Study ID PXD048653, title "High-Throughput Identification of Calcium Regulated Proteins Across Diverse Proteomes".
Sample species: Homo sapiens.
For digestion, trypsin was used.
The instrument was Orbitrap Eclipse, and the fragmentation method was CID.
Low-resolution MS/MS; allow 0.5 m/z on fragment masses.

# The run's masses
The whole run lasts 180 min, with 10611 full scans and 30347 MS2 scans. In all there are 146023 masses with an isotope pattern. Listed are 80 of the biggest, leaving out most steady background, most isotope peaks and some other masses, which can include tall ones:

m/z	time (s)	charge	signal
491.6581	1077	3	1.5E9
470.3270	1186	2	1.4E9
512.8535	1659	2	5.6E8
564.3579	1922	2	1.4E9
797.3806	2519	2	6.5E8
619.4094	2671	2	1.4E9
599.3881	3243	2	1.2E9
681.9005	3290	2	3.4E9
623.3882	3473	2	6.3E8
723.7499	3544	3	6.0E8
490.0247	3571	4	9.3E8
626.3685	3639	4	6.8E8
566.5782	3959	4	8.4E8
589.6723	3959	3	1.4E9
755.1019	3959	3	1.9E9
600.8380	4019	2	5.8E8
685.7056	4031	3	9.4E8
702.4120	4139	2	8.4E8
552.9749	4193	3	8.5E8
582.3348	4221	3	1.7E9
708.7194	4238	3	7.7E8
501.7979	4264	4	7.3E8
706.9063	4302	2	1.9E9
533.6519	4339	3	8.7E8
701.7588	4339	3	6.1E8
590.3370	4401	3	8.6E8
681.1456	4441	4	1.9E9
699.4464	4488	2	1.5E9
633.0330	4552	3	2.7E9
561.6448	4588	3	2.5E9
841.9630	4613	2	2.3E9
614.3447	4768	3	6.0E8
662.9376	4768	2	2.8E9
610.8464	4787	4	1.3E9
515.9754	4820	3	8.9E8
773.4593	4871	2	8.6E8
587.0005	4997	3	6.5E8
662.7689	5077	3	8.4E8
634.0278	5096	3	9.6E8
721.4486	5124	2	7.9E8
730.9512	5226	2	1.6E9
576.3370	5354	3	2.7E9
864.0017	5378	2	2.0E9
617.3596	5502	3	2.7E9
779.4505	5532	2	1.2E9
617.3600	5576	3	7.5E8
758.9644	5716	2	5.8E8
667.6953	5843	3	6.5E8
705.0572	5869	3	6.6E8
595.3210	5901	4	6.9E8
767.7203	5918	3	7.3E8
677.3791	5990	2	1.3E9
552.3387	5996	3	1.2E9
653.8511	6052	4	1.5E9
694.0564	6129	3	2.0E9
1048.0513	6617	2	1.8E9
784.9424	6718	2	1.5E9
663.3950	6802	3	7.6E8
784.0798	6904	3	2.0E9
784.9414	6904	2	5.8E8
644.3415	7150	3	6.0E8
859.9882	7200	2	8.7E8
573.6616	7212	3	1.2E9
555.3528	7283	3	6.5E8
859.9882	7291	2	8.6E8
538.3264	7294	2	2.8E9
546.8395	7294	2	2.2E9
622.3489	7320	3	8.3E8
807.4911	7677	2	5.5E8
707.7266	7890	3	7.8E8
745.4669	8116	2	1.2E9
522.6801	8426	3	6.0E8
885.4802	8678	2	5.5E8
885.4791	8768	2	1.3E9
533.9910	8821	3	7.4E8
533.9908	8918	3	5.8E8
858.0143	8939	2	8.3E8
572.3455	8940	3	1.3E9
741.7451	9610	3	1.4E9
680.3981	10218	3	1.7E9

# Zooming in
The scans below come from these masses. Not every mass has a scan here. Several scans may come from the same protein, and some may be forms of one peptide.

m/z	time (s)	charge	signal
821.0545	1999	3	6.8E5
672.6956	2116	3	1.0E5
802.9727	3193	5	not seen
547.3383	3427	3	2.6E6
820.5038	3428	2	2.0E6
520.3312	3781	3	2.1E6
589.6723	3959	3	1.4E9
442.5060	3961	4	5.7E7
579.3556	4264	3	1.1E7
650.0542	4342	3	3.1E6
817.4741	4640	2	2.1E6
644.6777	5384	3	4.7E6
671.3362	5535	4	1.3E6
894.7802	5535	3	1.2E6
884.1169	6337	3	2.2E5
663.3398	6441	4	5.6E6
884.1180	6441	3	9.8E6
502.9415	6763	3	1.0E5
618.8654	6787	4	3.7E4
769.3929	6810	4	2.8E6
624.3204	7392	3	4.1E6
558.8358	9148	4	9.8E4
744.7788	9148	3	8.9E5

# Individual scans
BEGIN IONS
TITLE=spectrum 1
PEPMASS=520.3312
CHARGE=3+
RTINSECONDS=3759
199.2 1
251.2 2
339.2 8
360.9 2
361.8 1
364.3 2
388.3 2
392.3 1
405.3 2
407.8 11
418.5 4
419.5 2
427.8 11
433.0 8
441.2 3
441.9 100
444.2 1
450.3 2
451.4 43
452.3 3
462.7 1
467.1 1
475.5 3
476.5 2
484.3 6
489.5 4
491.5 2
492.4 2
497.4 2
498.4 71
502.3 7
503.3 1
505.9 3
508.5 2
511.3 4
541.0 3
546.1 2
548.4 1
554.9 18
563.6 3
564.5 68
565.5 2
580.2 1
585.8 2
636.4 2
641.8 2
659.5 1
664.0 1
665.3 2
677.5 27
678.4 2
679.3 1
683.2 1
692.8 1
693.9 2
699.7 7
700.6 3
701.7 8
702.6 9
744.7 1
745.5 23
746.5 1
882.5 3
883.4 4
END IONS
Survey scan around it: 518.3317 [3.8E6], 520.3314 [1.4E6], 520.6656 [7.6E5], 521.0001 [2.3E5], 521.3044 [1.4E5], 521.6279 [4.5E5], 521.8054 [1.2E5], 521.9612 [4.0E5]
Explained peaks: y1 +K[+304.2071] at 451.4, y2 +I at 564.5, y3 +L at 677.5, y3^2 at 339.2, y4^2 +H at 407.8, b4 at 745.5, b5 +H at 882.5, b5^2 at 441.9, b6^2 +L at 498.4, b7^2 +I at 554.9, b5-H2O^2 at 433.0, b6-H2O^2 at 489.5, y1 13C at 452.3, y2 13C at 565.5, y3 13C at 678.4, b4 13C at 746.5
Sequences that fit:
#1 [+304.2071]-LTPEHLIK[+304.2071] (99%)

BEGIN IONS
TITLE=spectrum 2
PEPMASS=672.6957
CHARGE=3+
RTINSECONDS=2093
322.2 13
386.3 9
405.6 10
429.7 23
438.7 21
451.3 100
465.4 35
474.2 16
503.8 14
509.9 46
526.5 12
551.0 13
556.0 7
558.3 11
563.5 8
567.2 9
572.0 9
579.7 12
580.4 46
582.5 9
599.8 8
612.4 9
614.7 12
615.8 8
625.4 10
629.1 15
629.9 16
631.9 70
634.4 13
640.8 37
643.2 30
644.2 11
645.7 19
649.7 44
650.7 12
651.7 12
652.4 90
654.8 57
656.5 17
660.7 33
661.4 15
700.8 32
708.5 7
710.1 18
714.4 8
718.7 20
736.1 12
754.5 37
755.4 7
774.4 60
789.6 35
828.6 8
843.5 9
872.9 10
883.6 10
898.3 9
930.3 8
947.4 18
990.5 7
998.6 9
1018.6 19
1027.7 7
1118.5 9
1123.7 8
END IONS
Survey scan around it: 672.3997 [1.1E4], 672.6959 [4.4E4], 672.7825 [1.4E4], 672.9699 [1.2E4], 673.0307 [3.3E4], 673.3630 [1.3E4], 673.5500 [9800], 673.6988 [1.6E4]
Explained peaks: y1 +K[+304.2071] at 451.3, y2 +E at 580.4, y4 +SS at 754.5, y5 +E at 883.6, y6 +D at 998.6, y9^2 +SAA at 614.7, b4 at 661.4, b5 +Q at 789.6, b7^2 +SA at 474.2, b8 +A at 1018.6, b8^2 at 509.9, b9^2 +D at 567.2, b10^2 +E at 631.9, b7-H2O^2 at 465.4, b12-H2O^2 at 710.1, b13-H2O^2 at 774.4, y4 13C at 755.4
Sequences that fit:
#1 [+304.2071]-VVSAQSAADESSEK[+304.2071] (99%)

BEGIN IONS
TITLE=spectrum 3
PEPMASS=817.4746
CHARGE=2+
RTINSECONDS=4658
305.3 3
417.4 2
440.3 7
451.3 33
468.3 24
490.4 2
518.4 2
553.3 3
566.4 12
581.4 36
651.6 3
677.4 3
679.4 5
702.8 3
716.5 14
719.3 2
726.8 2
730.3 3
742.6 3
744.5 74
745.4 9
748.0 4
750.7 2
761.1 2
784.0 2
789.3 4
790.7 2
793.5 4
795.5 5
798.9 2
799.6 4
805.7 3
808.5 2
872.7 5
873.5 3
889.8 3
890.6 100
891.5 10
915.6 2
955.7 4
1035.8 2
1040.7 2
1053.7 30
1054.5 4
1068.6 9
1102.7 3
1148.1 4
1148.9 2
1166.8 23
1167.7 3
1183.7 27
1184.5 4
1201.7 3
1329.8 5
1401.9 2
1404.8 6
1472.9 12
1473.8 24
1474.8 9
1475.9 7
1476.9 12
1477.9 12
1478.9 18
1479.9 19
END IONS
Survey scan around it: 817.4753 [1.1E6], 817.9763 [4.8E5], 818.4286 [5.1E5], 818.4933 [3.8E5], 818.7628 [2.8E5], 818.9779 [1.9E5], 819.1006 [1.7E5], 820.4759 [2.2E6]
Explained peaks: y1 +K[+304.2071] at 451.3, y2 +D at 566.4, y3 +I at 679.4, y4 +N at 793.5, y5 +P at 890.6, y6 +Y at 1053.7, y7 +L at 1166.8, b1 +[+304.2071]-Y at 468.3, b2 +L at 581.4, b3 +Y at 744.5, b5 +PN at 955.7, b6 +I at 1068.6, b7 +D at 1183.7, y5-H2O at 872.7, a1 at 440.3, a2 at 553.3, a3 at 716.5, precursor-H2O^2 at 808.5, b3 13C at 745.4, y5 13C at 891.5, y6 13C at 1054.5, y7 13C at 1167.7, b7 13C at 1184.5
Sequences that fit:
#1 [+304.2071]-YLYPNIDK[+304.2071] (99%)

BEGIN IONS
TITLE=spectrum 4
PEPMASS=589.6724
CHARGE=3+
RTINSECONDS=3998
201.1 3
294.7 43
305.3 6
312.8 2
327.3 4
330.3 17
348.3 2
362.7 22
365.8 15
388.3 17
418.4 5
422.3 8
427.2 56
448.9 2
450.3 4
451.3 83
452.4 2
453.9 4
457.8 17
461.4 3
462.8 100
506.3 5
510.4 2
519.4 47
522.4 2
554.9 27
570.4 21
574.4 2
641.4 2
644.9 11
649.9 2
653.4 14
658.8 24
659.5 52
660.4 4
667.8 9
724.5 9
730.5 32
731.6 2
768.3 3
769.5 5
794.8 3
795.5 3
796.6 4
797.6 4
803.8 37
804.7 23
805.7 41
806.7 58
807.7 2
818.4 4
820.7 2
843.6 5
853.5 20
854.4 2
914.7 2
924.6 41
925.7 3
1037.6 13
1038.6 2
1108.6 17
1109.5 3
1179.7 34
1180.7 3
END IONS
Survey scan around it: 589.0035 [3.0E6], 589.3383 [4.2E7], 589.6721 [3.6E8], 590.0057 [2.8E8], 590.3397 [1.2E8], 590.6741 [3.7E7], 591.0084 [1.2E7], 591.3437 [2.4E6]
Explained peaks: y1 +K[+304.2071] at 451.3, y2^2 +H at 294.7, y3 +A at 659.5, y3^2 at 330.3, y4 +A at 730.5, y4^2 at 365.8, y5 +L at 843.6, y5^2 at 422.3, y6 +A at 914.7, y6^2 at 457.8, b2 +[+304.2071]-SN at 506.3, b3 +F at 653.4, b4 +A at 724.5, b4^2 at 362.7, b5 +E at 853.5, b5^2 at 427.2, b6 +A at 924.6, b6^2 at 462.8, b7 +L at 1037.6, b7^2 at 519.4, b8 +A at 1108.6, b8^2 at 554.9, b9 +A at 1179.7, b10^2 +H at 658.8, y2-H2O at 570.4, y3-H2O at 641.4, b5-H2O^2 at 418.4, y1 13C at 452.4, y3 13C at 660.4, y4 13C at 731.6, b5 13C at 854.4, b6 13C at 925.7, b7 13C at 1038.6, b8 13C at 1109.5, b9 13C at 1180.7
Sequences that fit:
#1 [+304.2071]-SNFAEALAAHK[+304.2071] (99%)

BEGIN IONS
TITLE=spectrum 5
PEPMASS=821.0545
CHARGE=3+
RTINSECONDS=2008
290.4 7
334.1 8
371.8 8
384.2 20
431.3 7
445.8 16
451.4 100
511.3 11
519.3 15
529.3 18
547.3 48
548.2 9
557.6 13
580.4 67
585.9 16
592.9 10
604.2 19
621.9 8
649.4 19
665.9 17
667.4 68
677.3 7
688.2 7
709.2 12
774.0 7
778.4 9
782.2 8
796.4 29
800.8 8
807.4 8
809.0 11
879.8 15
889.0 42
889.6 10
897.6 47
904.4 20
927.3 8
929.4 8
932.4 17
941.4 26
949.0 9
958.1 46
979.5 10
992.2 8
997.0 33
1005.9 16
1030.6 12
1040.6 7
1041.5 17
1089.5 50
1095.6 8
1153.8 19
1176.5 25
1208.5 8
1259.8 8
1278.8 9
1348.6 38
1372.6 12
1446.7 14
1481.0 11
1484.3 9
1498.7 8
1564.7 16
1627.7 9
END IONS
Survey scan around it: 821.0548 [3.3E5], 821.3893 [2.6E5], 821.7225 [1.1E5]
Explained peaks: y1 +K[+304.2071] at 451.4, y2 +E at 580.4, y3 +S at 667.4, y3^2 at 334.1, y4 +E at 796.4, y5 +T at 897.6, y7^2 +SE at 557.6, y8^2 +A at 592.9, y10 +ST at 1372.6, y15^2 at 929.4, y16^2 +G at 958.1, b5 at 384.2, b6 +Y at 547.3, b7 +G at 604.2, b12 at 1089.5, b13 +S at 1176.5, b15 +TA at 1348.6, b17 +SE at 1564.7, b20^2 +TES at 941.4, b21^2 +E at 1005.9, y3-H2O at 649.4, y4-H2O at 778.4, y7-H2O at 1095.6, y16-H2O^2 at 949.0, y17-H2O^2 at 1030.6, b6-H2O at 529.3, b15-H2O^2 at 665.9, b16-H2O^2 at 709.2, b17-H2O^2 at 774.0, b19-H2O^2 at 889.0, b20-H2O^2 at 932.4, b21-H2O^2 at 997.0, a6 at 519.3, b6 13C at 548.2
Sequences that fit:
#1 TGGPAYGPSSDVSTASETESEK[+304.2071] (99%)

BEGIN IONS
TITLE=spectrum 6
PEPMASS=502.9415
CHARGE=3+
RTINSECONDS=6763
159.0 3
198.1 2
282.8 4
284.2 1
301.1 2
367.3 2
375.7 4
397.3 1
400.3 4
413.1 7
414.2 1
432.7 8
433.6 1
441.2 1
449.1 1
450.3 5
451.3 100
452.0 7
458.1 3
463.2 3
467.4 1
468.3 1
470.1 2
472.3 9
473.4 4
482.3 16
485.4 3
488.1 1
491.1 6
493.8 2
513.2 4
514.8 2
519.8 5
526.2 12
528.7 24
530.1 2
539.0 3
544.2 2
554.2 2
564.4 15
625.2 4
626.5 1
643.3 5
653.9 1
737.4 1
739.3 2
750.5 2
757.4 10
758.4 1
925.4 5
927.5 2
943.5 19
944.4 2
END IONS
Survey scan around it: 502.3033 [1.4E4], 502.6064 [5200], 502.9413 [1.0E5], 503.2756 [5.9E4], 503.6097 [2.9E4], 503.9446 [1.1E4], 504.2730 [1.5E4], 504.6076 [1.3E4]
Explained peaks: y1 +K[+304.2071] at 451.3, y2 +L at 564.4, y2^2 at 282.8, y3 +W at 750.5, y5^2 +VN at 482.3, y6^2 +I at 539.0, b5 at 544.2, b6 +V at 643.3, b7 +N at 757.4, b8 +W at 943.5, b8^2 at 472.3, b9^2 +L at 528.7, b4-H2O at 413.1, b5-H2O at 526.2, b8-H2O at 925.4, b8-H2O^2 at 463.2, b9-H2O^2 at 519.8, b4-H2O 13C at 414.2, b7 13C at 758.4, b8 13C at 944.4
Sequences that fit:
#1 EADDIVNWLK[+304.2071] (99%)

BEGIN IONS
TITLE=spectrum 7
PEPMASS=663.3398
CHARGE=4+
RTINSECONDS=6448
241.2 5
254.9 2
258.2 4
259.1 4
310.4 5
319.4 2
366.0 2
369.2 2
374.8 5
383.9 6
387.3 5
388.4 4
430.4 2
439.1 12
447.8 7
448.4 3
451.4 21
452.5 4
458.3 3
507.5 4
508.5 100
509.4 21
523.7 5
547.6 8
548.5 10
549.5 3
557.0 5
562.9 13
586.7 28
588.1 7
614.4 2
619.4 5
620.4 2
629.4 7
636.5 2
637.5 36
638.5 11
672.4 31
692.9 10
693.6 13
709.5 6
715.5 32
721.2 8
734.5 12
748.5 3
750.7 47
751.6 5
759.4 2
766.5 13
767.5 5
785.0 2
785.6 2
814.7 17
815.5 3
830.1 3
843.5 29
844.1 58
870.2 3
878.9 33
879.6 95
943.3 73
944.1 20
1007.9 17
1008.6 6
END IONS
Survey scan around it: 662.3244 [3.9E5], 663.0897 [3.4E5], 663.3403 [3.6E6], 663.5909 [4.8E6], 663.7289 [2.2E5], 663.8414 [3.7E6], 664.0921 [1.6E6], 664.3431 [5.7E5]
Explained peaks: y1 +K[+304.2071] at 451.4, y2 +G at 508.5, y3 +E at 637.5, y4 +E at 766.5, y5^2 +Q at 447.8, b9^2 at 636.5, b10^2 +L at 692.9, b11^2 +D at 750.7, b12^2 +W at 843.5, b13^2 +A at 878.9, b14^2 +Q at 943.3, b15^2 +E at 1007.9, y4-H2O at 748.5, y3 13C at 638.5
Sequences that fit:
#1 [+304.2071]-FGNDGLHEPLDWAQEEGK[+304.2071] (99%)

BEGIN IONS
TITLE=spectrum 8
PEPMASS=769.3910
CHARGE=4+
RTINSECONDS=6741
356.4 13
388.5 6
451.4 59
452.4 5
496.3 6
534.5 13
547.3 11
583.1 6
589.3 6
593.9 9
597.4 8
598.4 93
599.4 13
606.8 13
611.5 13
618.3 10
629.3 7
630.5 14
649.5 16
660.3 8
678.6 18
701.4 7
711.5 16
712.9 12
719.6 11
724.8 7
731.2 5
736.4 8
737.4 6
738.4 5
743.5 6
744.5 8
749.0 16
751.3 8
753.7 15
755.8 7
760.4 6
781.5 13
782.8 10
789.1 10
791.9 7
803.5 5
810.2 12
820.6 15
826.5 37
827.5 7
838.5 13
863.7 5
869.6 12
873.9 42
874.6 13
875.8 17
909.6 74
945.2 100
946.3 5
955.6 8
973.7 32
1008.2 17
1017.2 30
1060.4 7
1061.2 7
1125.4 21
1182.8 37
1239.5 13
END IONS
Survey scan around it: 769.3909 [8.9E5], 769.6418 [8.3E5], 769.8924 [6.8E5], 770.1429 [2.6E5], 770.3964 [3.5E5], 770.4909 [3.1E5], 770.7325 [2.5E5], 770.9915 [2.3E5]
Explained peaks: y1 +K[+304.2071] at 451.4, y2 +M[+15.9949] at 598.4, y3 +L at 711.5, y3^2 at 356.4, y4 +D at 826.5, y5 +E at 955.6, y8^2 +GSS at 593.9, y9^2 +A at 629.3, b11^2 at 781.5, b12^2 +G at 810.2, b13^2 +G at 838.5, b14^2 +A at 873.9, b15^2 +A at 909.6, b16^2 +A at 945.2, b17^2 +G at 973.7, b18^2 +S at 1017.2, b20^2 +SE at 1125.4, b21^2 +D at 1182.8, b22^2 +L at 1239.5, b4-H2O at 743.5, b18-H2O^2 at 1008.2, y1 13C at 452.4, y2 13C at 599.4, y4 13C at 827.5
Sequences that fit:
#1 [+304.2071]-LLTEMVMSHSQGGAAAGSSEDLM[+15.9949]K[+304.2071] (99%)

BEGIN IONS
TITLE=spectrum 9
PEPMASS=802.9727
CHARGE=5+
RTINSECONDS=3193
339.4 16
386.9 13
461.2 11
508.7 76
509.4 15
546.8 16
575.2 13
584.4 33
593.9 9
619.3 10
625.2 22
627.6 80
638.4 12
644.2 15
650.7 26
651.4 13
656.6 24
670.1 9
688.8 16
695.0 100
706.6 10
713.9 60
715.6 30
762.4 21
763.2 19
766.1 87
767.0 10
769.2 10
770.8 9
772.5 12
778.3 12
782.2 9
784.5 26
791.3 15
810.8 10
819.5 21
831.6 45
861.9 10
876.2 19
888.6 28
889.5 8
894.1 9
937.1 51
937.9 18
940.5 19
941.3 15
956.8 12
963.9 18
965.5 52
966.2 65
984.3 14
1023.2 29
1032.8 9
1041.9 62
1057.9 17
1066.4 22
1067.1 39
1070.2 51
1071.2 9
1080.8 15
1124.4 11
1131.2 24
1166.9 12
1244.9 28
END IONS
Explained peaks: y6 at 772.5, y6^2 at 386.9, y10^2 at 593.9, y12^2 +EN at 715.6, y13^2 +T at 766.1, y14^2 +M at 831.6, y15^2 +N at 888.6, y16^2 +P at 937.1, y17^2 +G at 965.5, y17^3 at 644.2, y18^2 +D at 1023.2, y19^2 +S at 1066.4, y20^2 +E at 1131.2, y23^2 +GGL at 1244.9, b3^2 +[+304.2071]-RTD at 339.4, b10^2 at 762.4, b12^2 +GG at 819.5, b13^2 +L at 876.2, b14^2 +E at 940.5, b15^2 +S at 984.3, b16^2 +D at 1041.9, b16^3 at 695.0, b17^2 +G at 1070.2, b17^3 at 713.9, b1 or b5^2 at 461.2
Sequences that fit:
#1 [+304.2071]-RTDEDRTVMDGGLESDGPNMTENGLEDESRPQR (99%)

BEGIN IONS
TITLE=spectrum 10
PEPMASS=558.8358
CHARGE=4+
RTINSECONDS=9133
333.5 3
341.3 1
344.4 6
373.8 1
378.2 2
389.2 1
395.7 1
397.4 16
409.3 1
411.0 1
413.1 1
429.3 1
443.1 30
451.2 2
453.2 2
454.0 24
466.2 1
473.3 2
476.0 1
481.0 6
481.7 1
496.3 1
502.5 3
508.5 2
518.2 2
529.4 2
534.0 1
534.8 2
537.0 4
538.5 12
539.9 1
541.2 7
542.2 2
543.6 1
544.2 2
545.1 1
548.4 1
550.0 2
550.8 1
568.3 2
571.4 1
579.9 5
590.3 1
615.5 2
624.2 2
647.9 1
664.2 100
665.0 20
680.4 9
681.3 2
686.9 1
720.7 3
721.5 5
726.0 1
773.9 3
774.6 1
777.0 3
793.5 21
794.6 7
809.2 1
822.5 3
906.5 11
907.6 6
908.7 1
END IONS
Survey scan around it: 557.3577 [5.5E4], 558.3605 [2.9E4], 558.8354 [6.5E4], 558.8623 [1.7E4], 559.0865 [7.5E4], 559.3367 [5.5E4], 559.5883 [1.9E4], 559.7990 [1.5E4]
Explained peaks: y1 +K[+304.2071] at 451.2, y7^2 at 544.2, y8^2 +A at 579.9, y10^2 +PA at 664.2, y10^3 at 443.1, y11^2 +L at 720.7, y12^2 +L at 777.0, b3 +[+304.2071]-EFV at 680.4, b4 +L at 793.5, b4^2 at 397.4, b5 +L at 906.5, b5^2 at 454.0, b3 13C at 681.3, b4 13C at 794.6, b5 13C at 907.6
Sequences that fit:
#1 [+304.2071]-EFVLLPAASELAHVK[+304.2071] (99%)

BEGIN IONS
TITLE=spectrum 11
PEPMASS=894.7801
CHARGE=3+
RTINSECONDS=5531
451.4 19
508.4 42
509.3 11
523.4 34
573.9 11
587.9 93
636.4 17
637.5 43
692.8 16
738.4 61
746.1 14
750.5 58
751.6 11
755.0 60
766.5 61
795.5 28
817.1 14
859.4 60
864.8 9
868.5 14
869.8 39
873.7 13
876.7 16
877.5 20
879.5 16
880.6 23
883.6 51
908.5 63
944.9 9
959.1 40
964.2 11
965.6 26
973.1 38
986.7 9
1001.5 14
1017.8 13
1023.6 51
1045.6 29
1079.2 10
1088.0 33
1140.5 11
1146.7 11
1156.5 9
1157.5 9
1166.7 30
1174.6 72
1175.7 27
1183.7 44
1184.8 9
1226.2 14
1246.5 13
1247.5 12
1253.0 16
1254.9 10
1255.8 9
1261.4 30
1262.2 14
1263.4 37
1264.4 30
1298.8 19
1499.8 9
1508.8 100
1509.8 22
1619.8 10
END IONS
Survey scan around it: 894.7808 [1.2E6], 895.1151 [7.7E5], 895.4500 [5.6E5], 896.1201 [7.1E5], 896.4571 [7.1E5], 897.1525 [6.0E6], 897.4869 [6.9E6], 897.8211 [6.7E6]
Against scan 7, the neutral mass is about 31.99 Da heavier. Recurring here: scan 7's b9^2, b11^2, y1, y2, y3 and y4. Moved by the same mass, divided by the ion's charge: scan 7's b12^2 to 859.4, b14^2 to 959.1, b15^2 to 1023.6.
Explained peaks: y1 +K[+304.2071] at 451.4, y2 +G at 508.4, y3 +E at 637.5, y4 +E at 766.5, y6 +AQ at 965.6, y7 +W[+31.9898] at 1183.7, y8 +D at 1298.8, y10 +PL at 1508.8, y10^2 at 755.0, y13^2 +LHE at 944.9, y14^2 +G at 973.1, b4 at 738.4, b5 +G at 795.5, b6 +L at 908.5, b7 +H at 1045.6, b7^2 at 523.4, b8 +E at 1174.6, b8^2 at 587.9, b9^2 +P at 636.4, b11 +LD at 1499.8, b11^2 at 750.5, b12^2 +W[+31.9898] at 859.4, b14^2 +AQ at 959.1, b15^2 +E at 1023.6, y5-NH3 at 877.5, y7-NH3 at 1166.7, y10-H2O^2 at 746.1, y11-H2O at 1619.8, y14-H2O^2 at 964.2, b8-NH3 at 1157.5, a6 at 880.6, b16^2 or y16^2 at 1088.0, b8 13C at 1175.7, y7 13C at 1184.8, y10 13C at 1509.8
Sequences that fit:
#1 [+304.2071]-FGNDGLHEPLDW[+31.9898]AQEEGK[+304.2071] (90%)

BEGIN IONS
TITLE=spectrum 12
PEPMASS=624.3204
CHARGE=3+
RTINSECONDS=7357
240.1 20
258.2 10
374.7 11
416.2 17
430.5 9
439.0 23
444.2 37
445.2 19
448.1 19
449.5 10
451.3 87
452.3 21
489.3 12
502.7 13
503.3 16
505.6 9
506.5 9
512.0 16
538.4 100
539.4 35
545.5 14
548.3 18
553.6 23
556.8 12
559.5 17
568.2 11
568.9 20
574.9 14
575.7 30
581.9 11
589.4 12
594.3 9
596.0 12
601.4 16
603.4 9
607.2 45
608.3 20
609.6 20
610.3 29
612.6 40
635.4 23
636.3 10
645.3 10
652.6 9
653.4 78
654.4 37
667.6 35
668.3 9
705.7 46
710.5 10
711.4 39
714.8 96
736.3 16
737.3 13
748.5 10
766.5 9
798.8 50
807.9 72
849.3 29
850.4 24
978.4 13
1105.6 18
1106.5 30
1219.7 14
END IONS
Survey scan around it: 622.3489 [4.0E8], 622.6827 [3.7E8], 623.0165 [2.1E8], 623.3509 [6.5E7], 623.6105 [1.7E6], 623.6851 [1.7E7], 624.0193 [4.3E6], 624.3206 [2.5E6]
Explained peaks: y1 +K[+304.2071] at 451.3, y2 +S at 538.4, y3 +D at 653.4, y4 +L at 766.5, y6^2 +QQ at 512.0, y9^2 +YEL at 714.8, y10^2 +W at 807.9, b2 +[+42.0106]-SQ at 258.2, b3 +W at 444.2, b4 +Y at 607.2, b5 +E at 736.3, b6 +L at 849.3, b7^2 +Q at 489.3, b8 +Q at 1105.6, b8^2 at 553.6, b10^2 +LD at 667.6, y7-H2O^2 at 559.5, b2-H2O at 240.1, a3 or b6-H2O^2 at 416.2, y1 13C at 452.3, y2 13C at 539.4, b4 13C at 608.3, y3 13C at 654.4
Sequences that fit:
#1 [+42.0106]-SQWYELQQLDSK[+304.2071] (99%)

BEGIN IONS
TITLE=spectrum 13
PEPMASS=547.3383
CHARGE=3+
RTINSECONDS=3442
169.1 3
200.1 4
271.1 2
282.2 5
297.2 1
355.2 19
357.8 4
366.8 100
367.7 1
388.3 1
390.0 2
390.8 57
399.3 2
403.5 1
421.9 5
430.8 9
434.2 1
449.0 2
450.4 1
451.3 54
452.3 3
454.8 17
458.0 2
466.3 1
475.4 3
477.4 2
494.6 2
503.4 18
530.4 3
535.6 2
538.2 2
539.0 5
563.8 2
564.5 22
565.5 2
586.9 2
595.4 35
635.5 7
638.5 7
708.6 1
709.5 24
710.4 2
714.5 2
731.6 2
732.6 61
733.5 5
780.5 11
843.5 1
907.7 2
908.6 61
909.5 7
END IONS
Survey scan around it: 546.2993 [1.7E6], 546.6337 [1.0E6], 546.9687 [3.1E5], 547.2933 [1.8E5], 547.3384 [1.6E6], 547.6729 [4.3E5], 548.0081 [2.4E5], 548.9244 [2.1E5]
Explained peaks: y1 +K[+304.2071] at 451.3, y2 +L at 564.5, y3 +A at 635.5, y4 +P at 732.6, y4^2 at 366.8, y5^2 +Q at 430.8, b2 +[+304.2071]-VA at 475.4, b3 +Y at 638.5, b4 +A at 709.5, b4^2 at 355.2, b5 +A at 780.5, b5^2 at 390.8, b6 +Q at 908.6, b6^2 at 454.8, b7^2 +P at 503.4, b8^2 +A at 539.0, b9^2 +L at 595.4, y4-H2O at 714.5, y1 13C at 452.3, y2 13C at 565.5, b4 13C at 710.4, y4 13C at 733.5, b6 13C at 909.5
Sequences that fit:
#1 [+304.2071]-VAYAAQPALK[+304.2071] (99%)

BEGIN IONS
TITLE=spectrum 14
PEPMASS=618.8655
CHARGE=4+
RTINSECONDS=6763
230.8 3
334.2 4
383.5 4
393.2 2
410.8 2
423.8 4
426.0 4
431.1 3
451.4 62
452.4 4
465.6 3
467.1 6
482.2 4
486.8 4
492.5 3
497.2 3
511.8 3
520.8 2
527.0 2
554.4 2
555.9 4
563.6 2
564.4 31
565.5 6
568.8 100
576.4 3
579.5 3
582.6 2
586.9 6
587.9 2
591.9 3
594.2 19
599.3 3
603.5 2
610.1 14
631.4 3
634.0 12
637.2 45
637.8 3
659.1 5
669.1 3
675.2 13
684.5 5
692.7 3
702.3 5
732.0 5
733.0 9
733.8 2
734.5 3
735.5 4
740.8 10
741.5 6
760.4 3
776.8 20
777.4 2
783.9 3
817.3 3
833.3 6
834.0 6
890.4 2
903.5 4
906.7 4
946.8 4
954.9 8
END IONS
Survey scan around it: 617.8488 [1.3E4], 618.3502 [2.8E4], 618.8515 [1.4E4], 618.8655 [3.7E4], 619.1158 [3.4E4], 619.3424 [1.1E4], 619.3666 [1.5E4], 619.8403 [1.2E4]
Explained peaks: y1 +K[+304.2071] at 451.4, y2 +L at 564.4, b9^2 at 634.0, b11^2 +TL at 740.8, b15^2 at 954.9, b8-H2O^2 or b8-NH3^2 at 568.8, b12^2 or y11-H2O^2 at 776.8, y1 13C at 452.4, y2 13C at 565.5
Sequences that fit:
#1 [+304.2071]-NVSGQIHLITLANNELK[+304.2071] (99%)

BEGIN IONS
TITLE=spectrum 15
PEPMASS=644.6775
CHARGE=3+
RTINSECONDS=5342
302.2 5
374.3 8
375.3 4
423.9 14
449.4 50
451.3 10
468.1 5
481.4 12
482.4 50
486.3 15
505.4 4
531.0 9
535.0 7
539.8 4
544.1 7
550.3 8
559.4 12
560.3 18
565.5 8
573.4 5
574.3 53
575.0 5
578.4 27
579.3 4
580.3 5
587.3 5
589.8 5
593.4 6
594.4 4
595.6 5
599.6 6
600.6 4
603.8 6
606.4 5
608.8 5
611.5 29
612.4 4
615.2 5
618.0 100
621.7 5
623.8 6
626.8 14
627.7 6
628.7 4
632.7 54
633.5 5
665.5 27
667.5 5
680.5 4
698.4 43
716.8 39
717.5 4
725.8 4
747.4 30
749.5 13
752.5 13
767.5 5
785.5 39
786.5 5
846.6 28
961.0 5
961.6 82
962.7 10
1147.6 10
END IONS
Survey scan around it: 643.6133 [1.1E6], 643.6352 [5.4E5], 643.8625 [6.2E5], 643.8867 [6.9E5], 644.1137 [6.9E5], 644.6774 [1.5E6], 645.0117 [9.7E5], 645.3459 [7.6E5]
Explained peaks: -
Sequences that fit: no reliable match

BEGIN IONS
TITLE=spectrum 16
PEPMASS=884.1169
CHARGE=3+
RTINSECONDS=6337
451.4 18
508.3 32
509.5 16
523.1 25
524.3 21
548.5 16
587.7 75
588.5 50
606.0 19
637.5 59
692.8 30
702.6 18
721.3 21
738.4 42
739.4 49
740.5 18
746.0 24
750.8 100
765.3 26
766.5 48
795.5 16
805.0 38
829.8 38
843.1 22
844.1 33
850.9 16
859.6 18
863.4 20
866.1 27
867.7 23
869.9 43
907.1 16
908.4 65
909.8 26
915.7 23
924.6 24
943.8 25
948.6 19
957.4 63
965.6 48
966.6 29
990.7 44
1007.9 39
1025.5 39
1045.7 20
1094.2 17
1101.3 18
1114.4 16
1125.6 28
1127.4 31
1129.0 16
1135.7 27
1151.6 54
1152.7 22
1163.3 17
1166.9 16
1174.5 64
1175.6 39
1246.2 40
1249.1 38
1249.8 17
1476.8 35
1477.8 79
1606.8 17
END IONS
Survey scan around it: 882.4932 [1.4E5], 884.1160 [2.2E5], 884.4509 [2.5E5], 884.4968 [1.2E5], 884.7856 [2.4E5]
The same neutral mass as scan 7, in a different charge state, but 2 min earlier. Shared peaks include that scan's b10^2, b11^2, b15^2, y1, y2, y3 and y4.
Explained peaks: y1 +K[+304.2071] at 451.4, y2 +G at 508.3, y3 +E at 637.5, y4 +E at 766.5, y6 +AQ at 965.6, y7 +W at 1151.6, y10 +PLD at 1476.8, y14^2 at 957.4, b4 at 738.4, b5 +G at 795.5, b6 +L at 908.4, b7 +H at 1045.7, b8 +E at 1174.5, b8^2 at 587.7, b10^2 +PL at 692.8, b11^2 +D at 750.8, b15^2 at 1007.9, b4-NH3 at 721.3, b13-H2O^2 at 869.9, y12-NH3^2 or y12-H2O^2 at 863.4, y6 13C at 966.6, y7 13C at 1152.7, b8 13C at 1175.6
Sequences that fit:
#1 [+304.2071]-FGNDGLHEPLDWAQEEGK[+304.2071] (99%)

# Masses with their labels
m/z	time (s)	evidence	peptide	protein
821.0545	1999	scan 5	TGGPAYGPSSDVSTASETESEK[+304.2071]	FXR2
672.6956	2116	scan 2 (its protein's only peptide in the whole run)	[+304.2071]-VVSAQSAADESSEK[+304.2071]	PLCE1 (rests on one peptide)
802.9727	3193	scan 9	[+304.2071]-RTDEDRTVMDGGLESDGPNMTENGLEDESRPQR	FXR2
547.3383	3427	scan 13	[+304.2071]-VAYAAQPALK[+304.2071]	EP400
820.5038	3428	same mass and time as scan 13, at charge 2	[+304.2071]-VAYAAQPALK[+304.2071]	EP400
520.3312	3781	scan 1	[+304.2071]-LTPEHLIK[+304.2071]	EP400
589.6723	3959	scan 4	[+304.2071]-SNFAEALAAHK[+304.2071]	P4HB
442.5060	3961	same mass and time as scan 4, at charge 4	[+304.2071]-SNFAEALAAHK[+304.2071]	P4HB
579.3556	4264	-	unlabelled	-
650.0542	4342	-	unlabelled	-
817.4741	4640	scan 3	[+304.2071]-YLYPNIDK[+304.2071]	STAT1
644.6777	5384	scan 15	unlabelled	-
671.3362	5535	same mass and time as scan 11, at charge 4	[+304.2071]-FGNDGLHEPLDW[+31.9898]AQEEGK[+304.2071]	PUS1
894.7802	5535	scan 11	[+304.2071]-FGNDGLHEPLDW[+31.9898]AQEEGK[+304.2071]	PUS1
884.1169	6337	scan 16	[+304.2071]-FGNDGLHEPLDWAQEEGK[+304.2071]	PUS1
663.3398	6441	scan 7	[+304.2071]-FGNDGLHEPLDWAQEEGK[+304.2071]	PUS1
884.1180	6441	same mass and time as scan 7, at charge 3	[+304.2071]-FGNDGLHEPLDWAQEEGK[+304.2071]	PUS1
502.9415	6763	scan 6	EADDIVNWLK[+304.2071]	P4HB
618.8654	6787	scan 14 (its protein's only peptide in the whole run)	[+304.2071]-NVSGQIHLITLANNELK[+304.2071]	LRRC20 (rests on one peptide)
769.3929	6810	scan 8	[+304.2071]-LLTEMVMSHSQGGAAAGSSEDLM[+15.9949]K[+304.2071]	GGA1
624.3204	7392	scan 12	[+42.0106]-SQWYELQQLDSK[+304.2071]	STAT1
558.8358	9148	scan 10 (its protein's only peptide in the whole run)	[+304.2071]-EFVLLPAASELAHVK[+304.2071]	PRKD2 (rests on one peptide)
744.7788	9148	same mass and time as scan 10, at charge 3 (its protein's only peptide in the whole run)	[+304.2071]-EFVLLPAASELAHVK[+304.2071]	PRKD2 (rests on one peptide)

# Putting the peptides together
- Scans 1 and 13: 2 peptides of E1A-binding protein p400 (EP400, Q96L91). These scans cover residues 2812-2819 and 3009-3018 of its 3159 residues.
- Scans 3 and 12: 2 peptides of Signal transducer and activator of transcription 1-alpha/beta (STAT1, P42224). These scans cover residues 2-13 and 666-673 of its 750 residues.
- Scans 4 and 6: 2 peptides of Protein disulfide-isomerase (P4HB, P07237). These scans cover residues 32-42 and 121-130 of its 508 residues.
- Scans 5 and 9: 2 peptides of RNA-binding protein FXR2 (FXR2, P51116). These scans cover residues 438-459 and 552-584 of its 673 residues.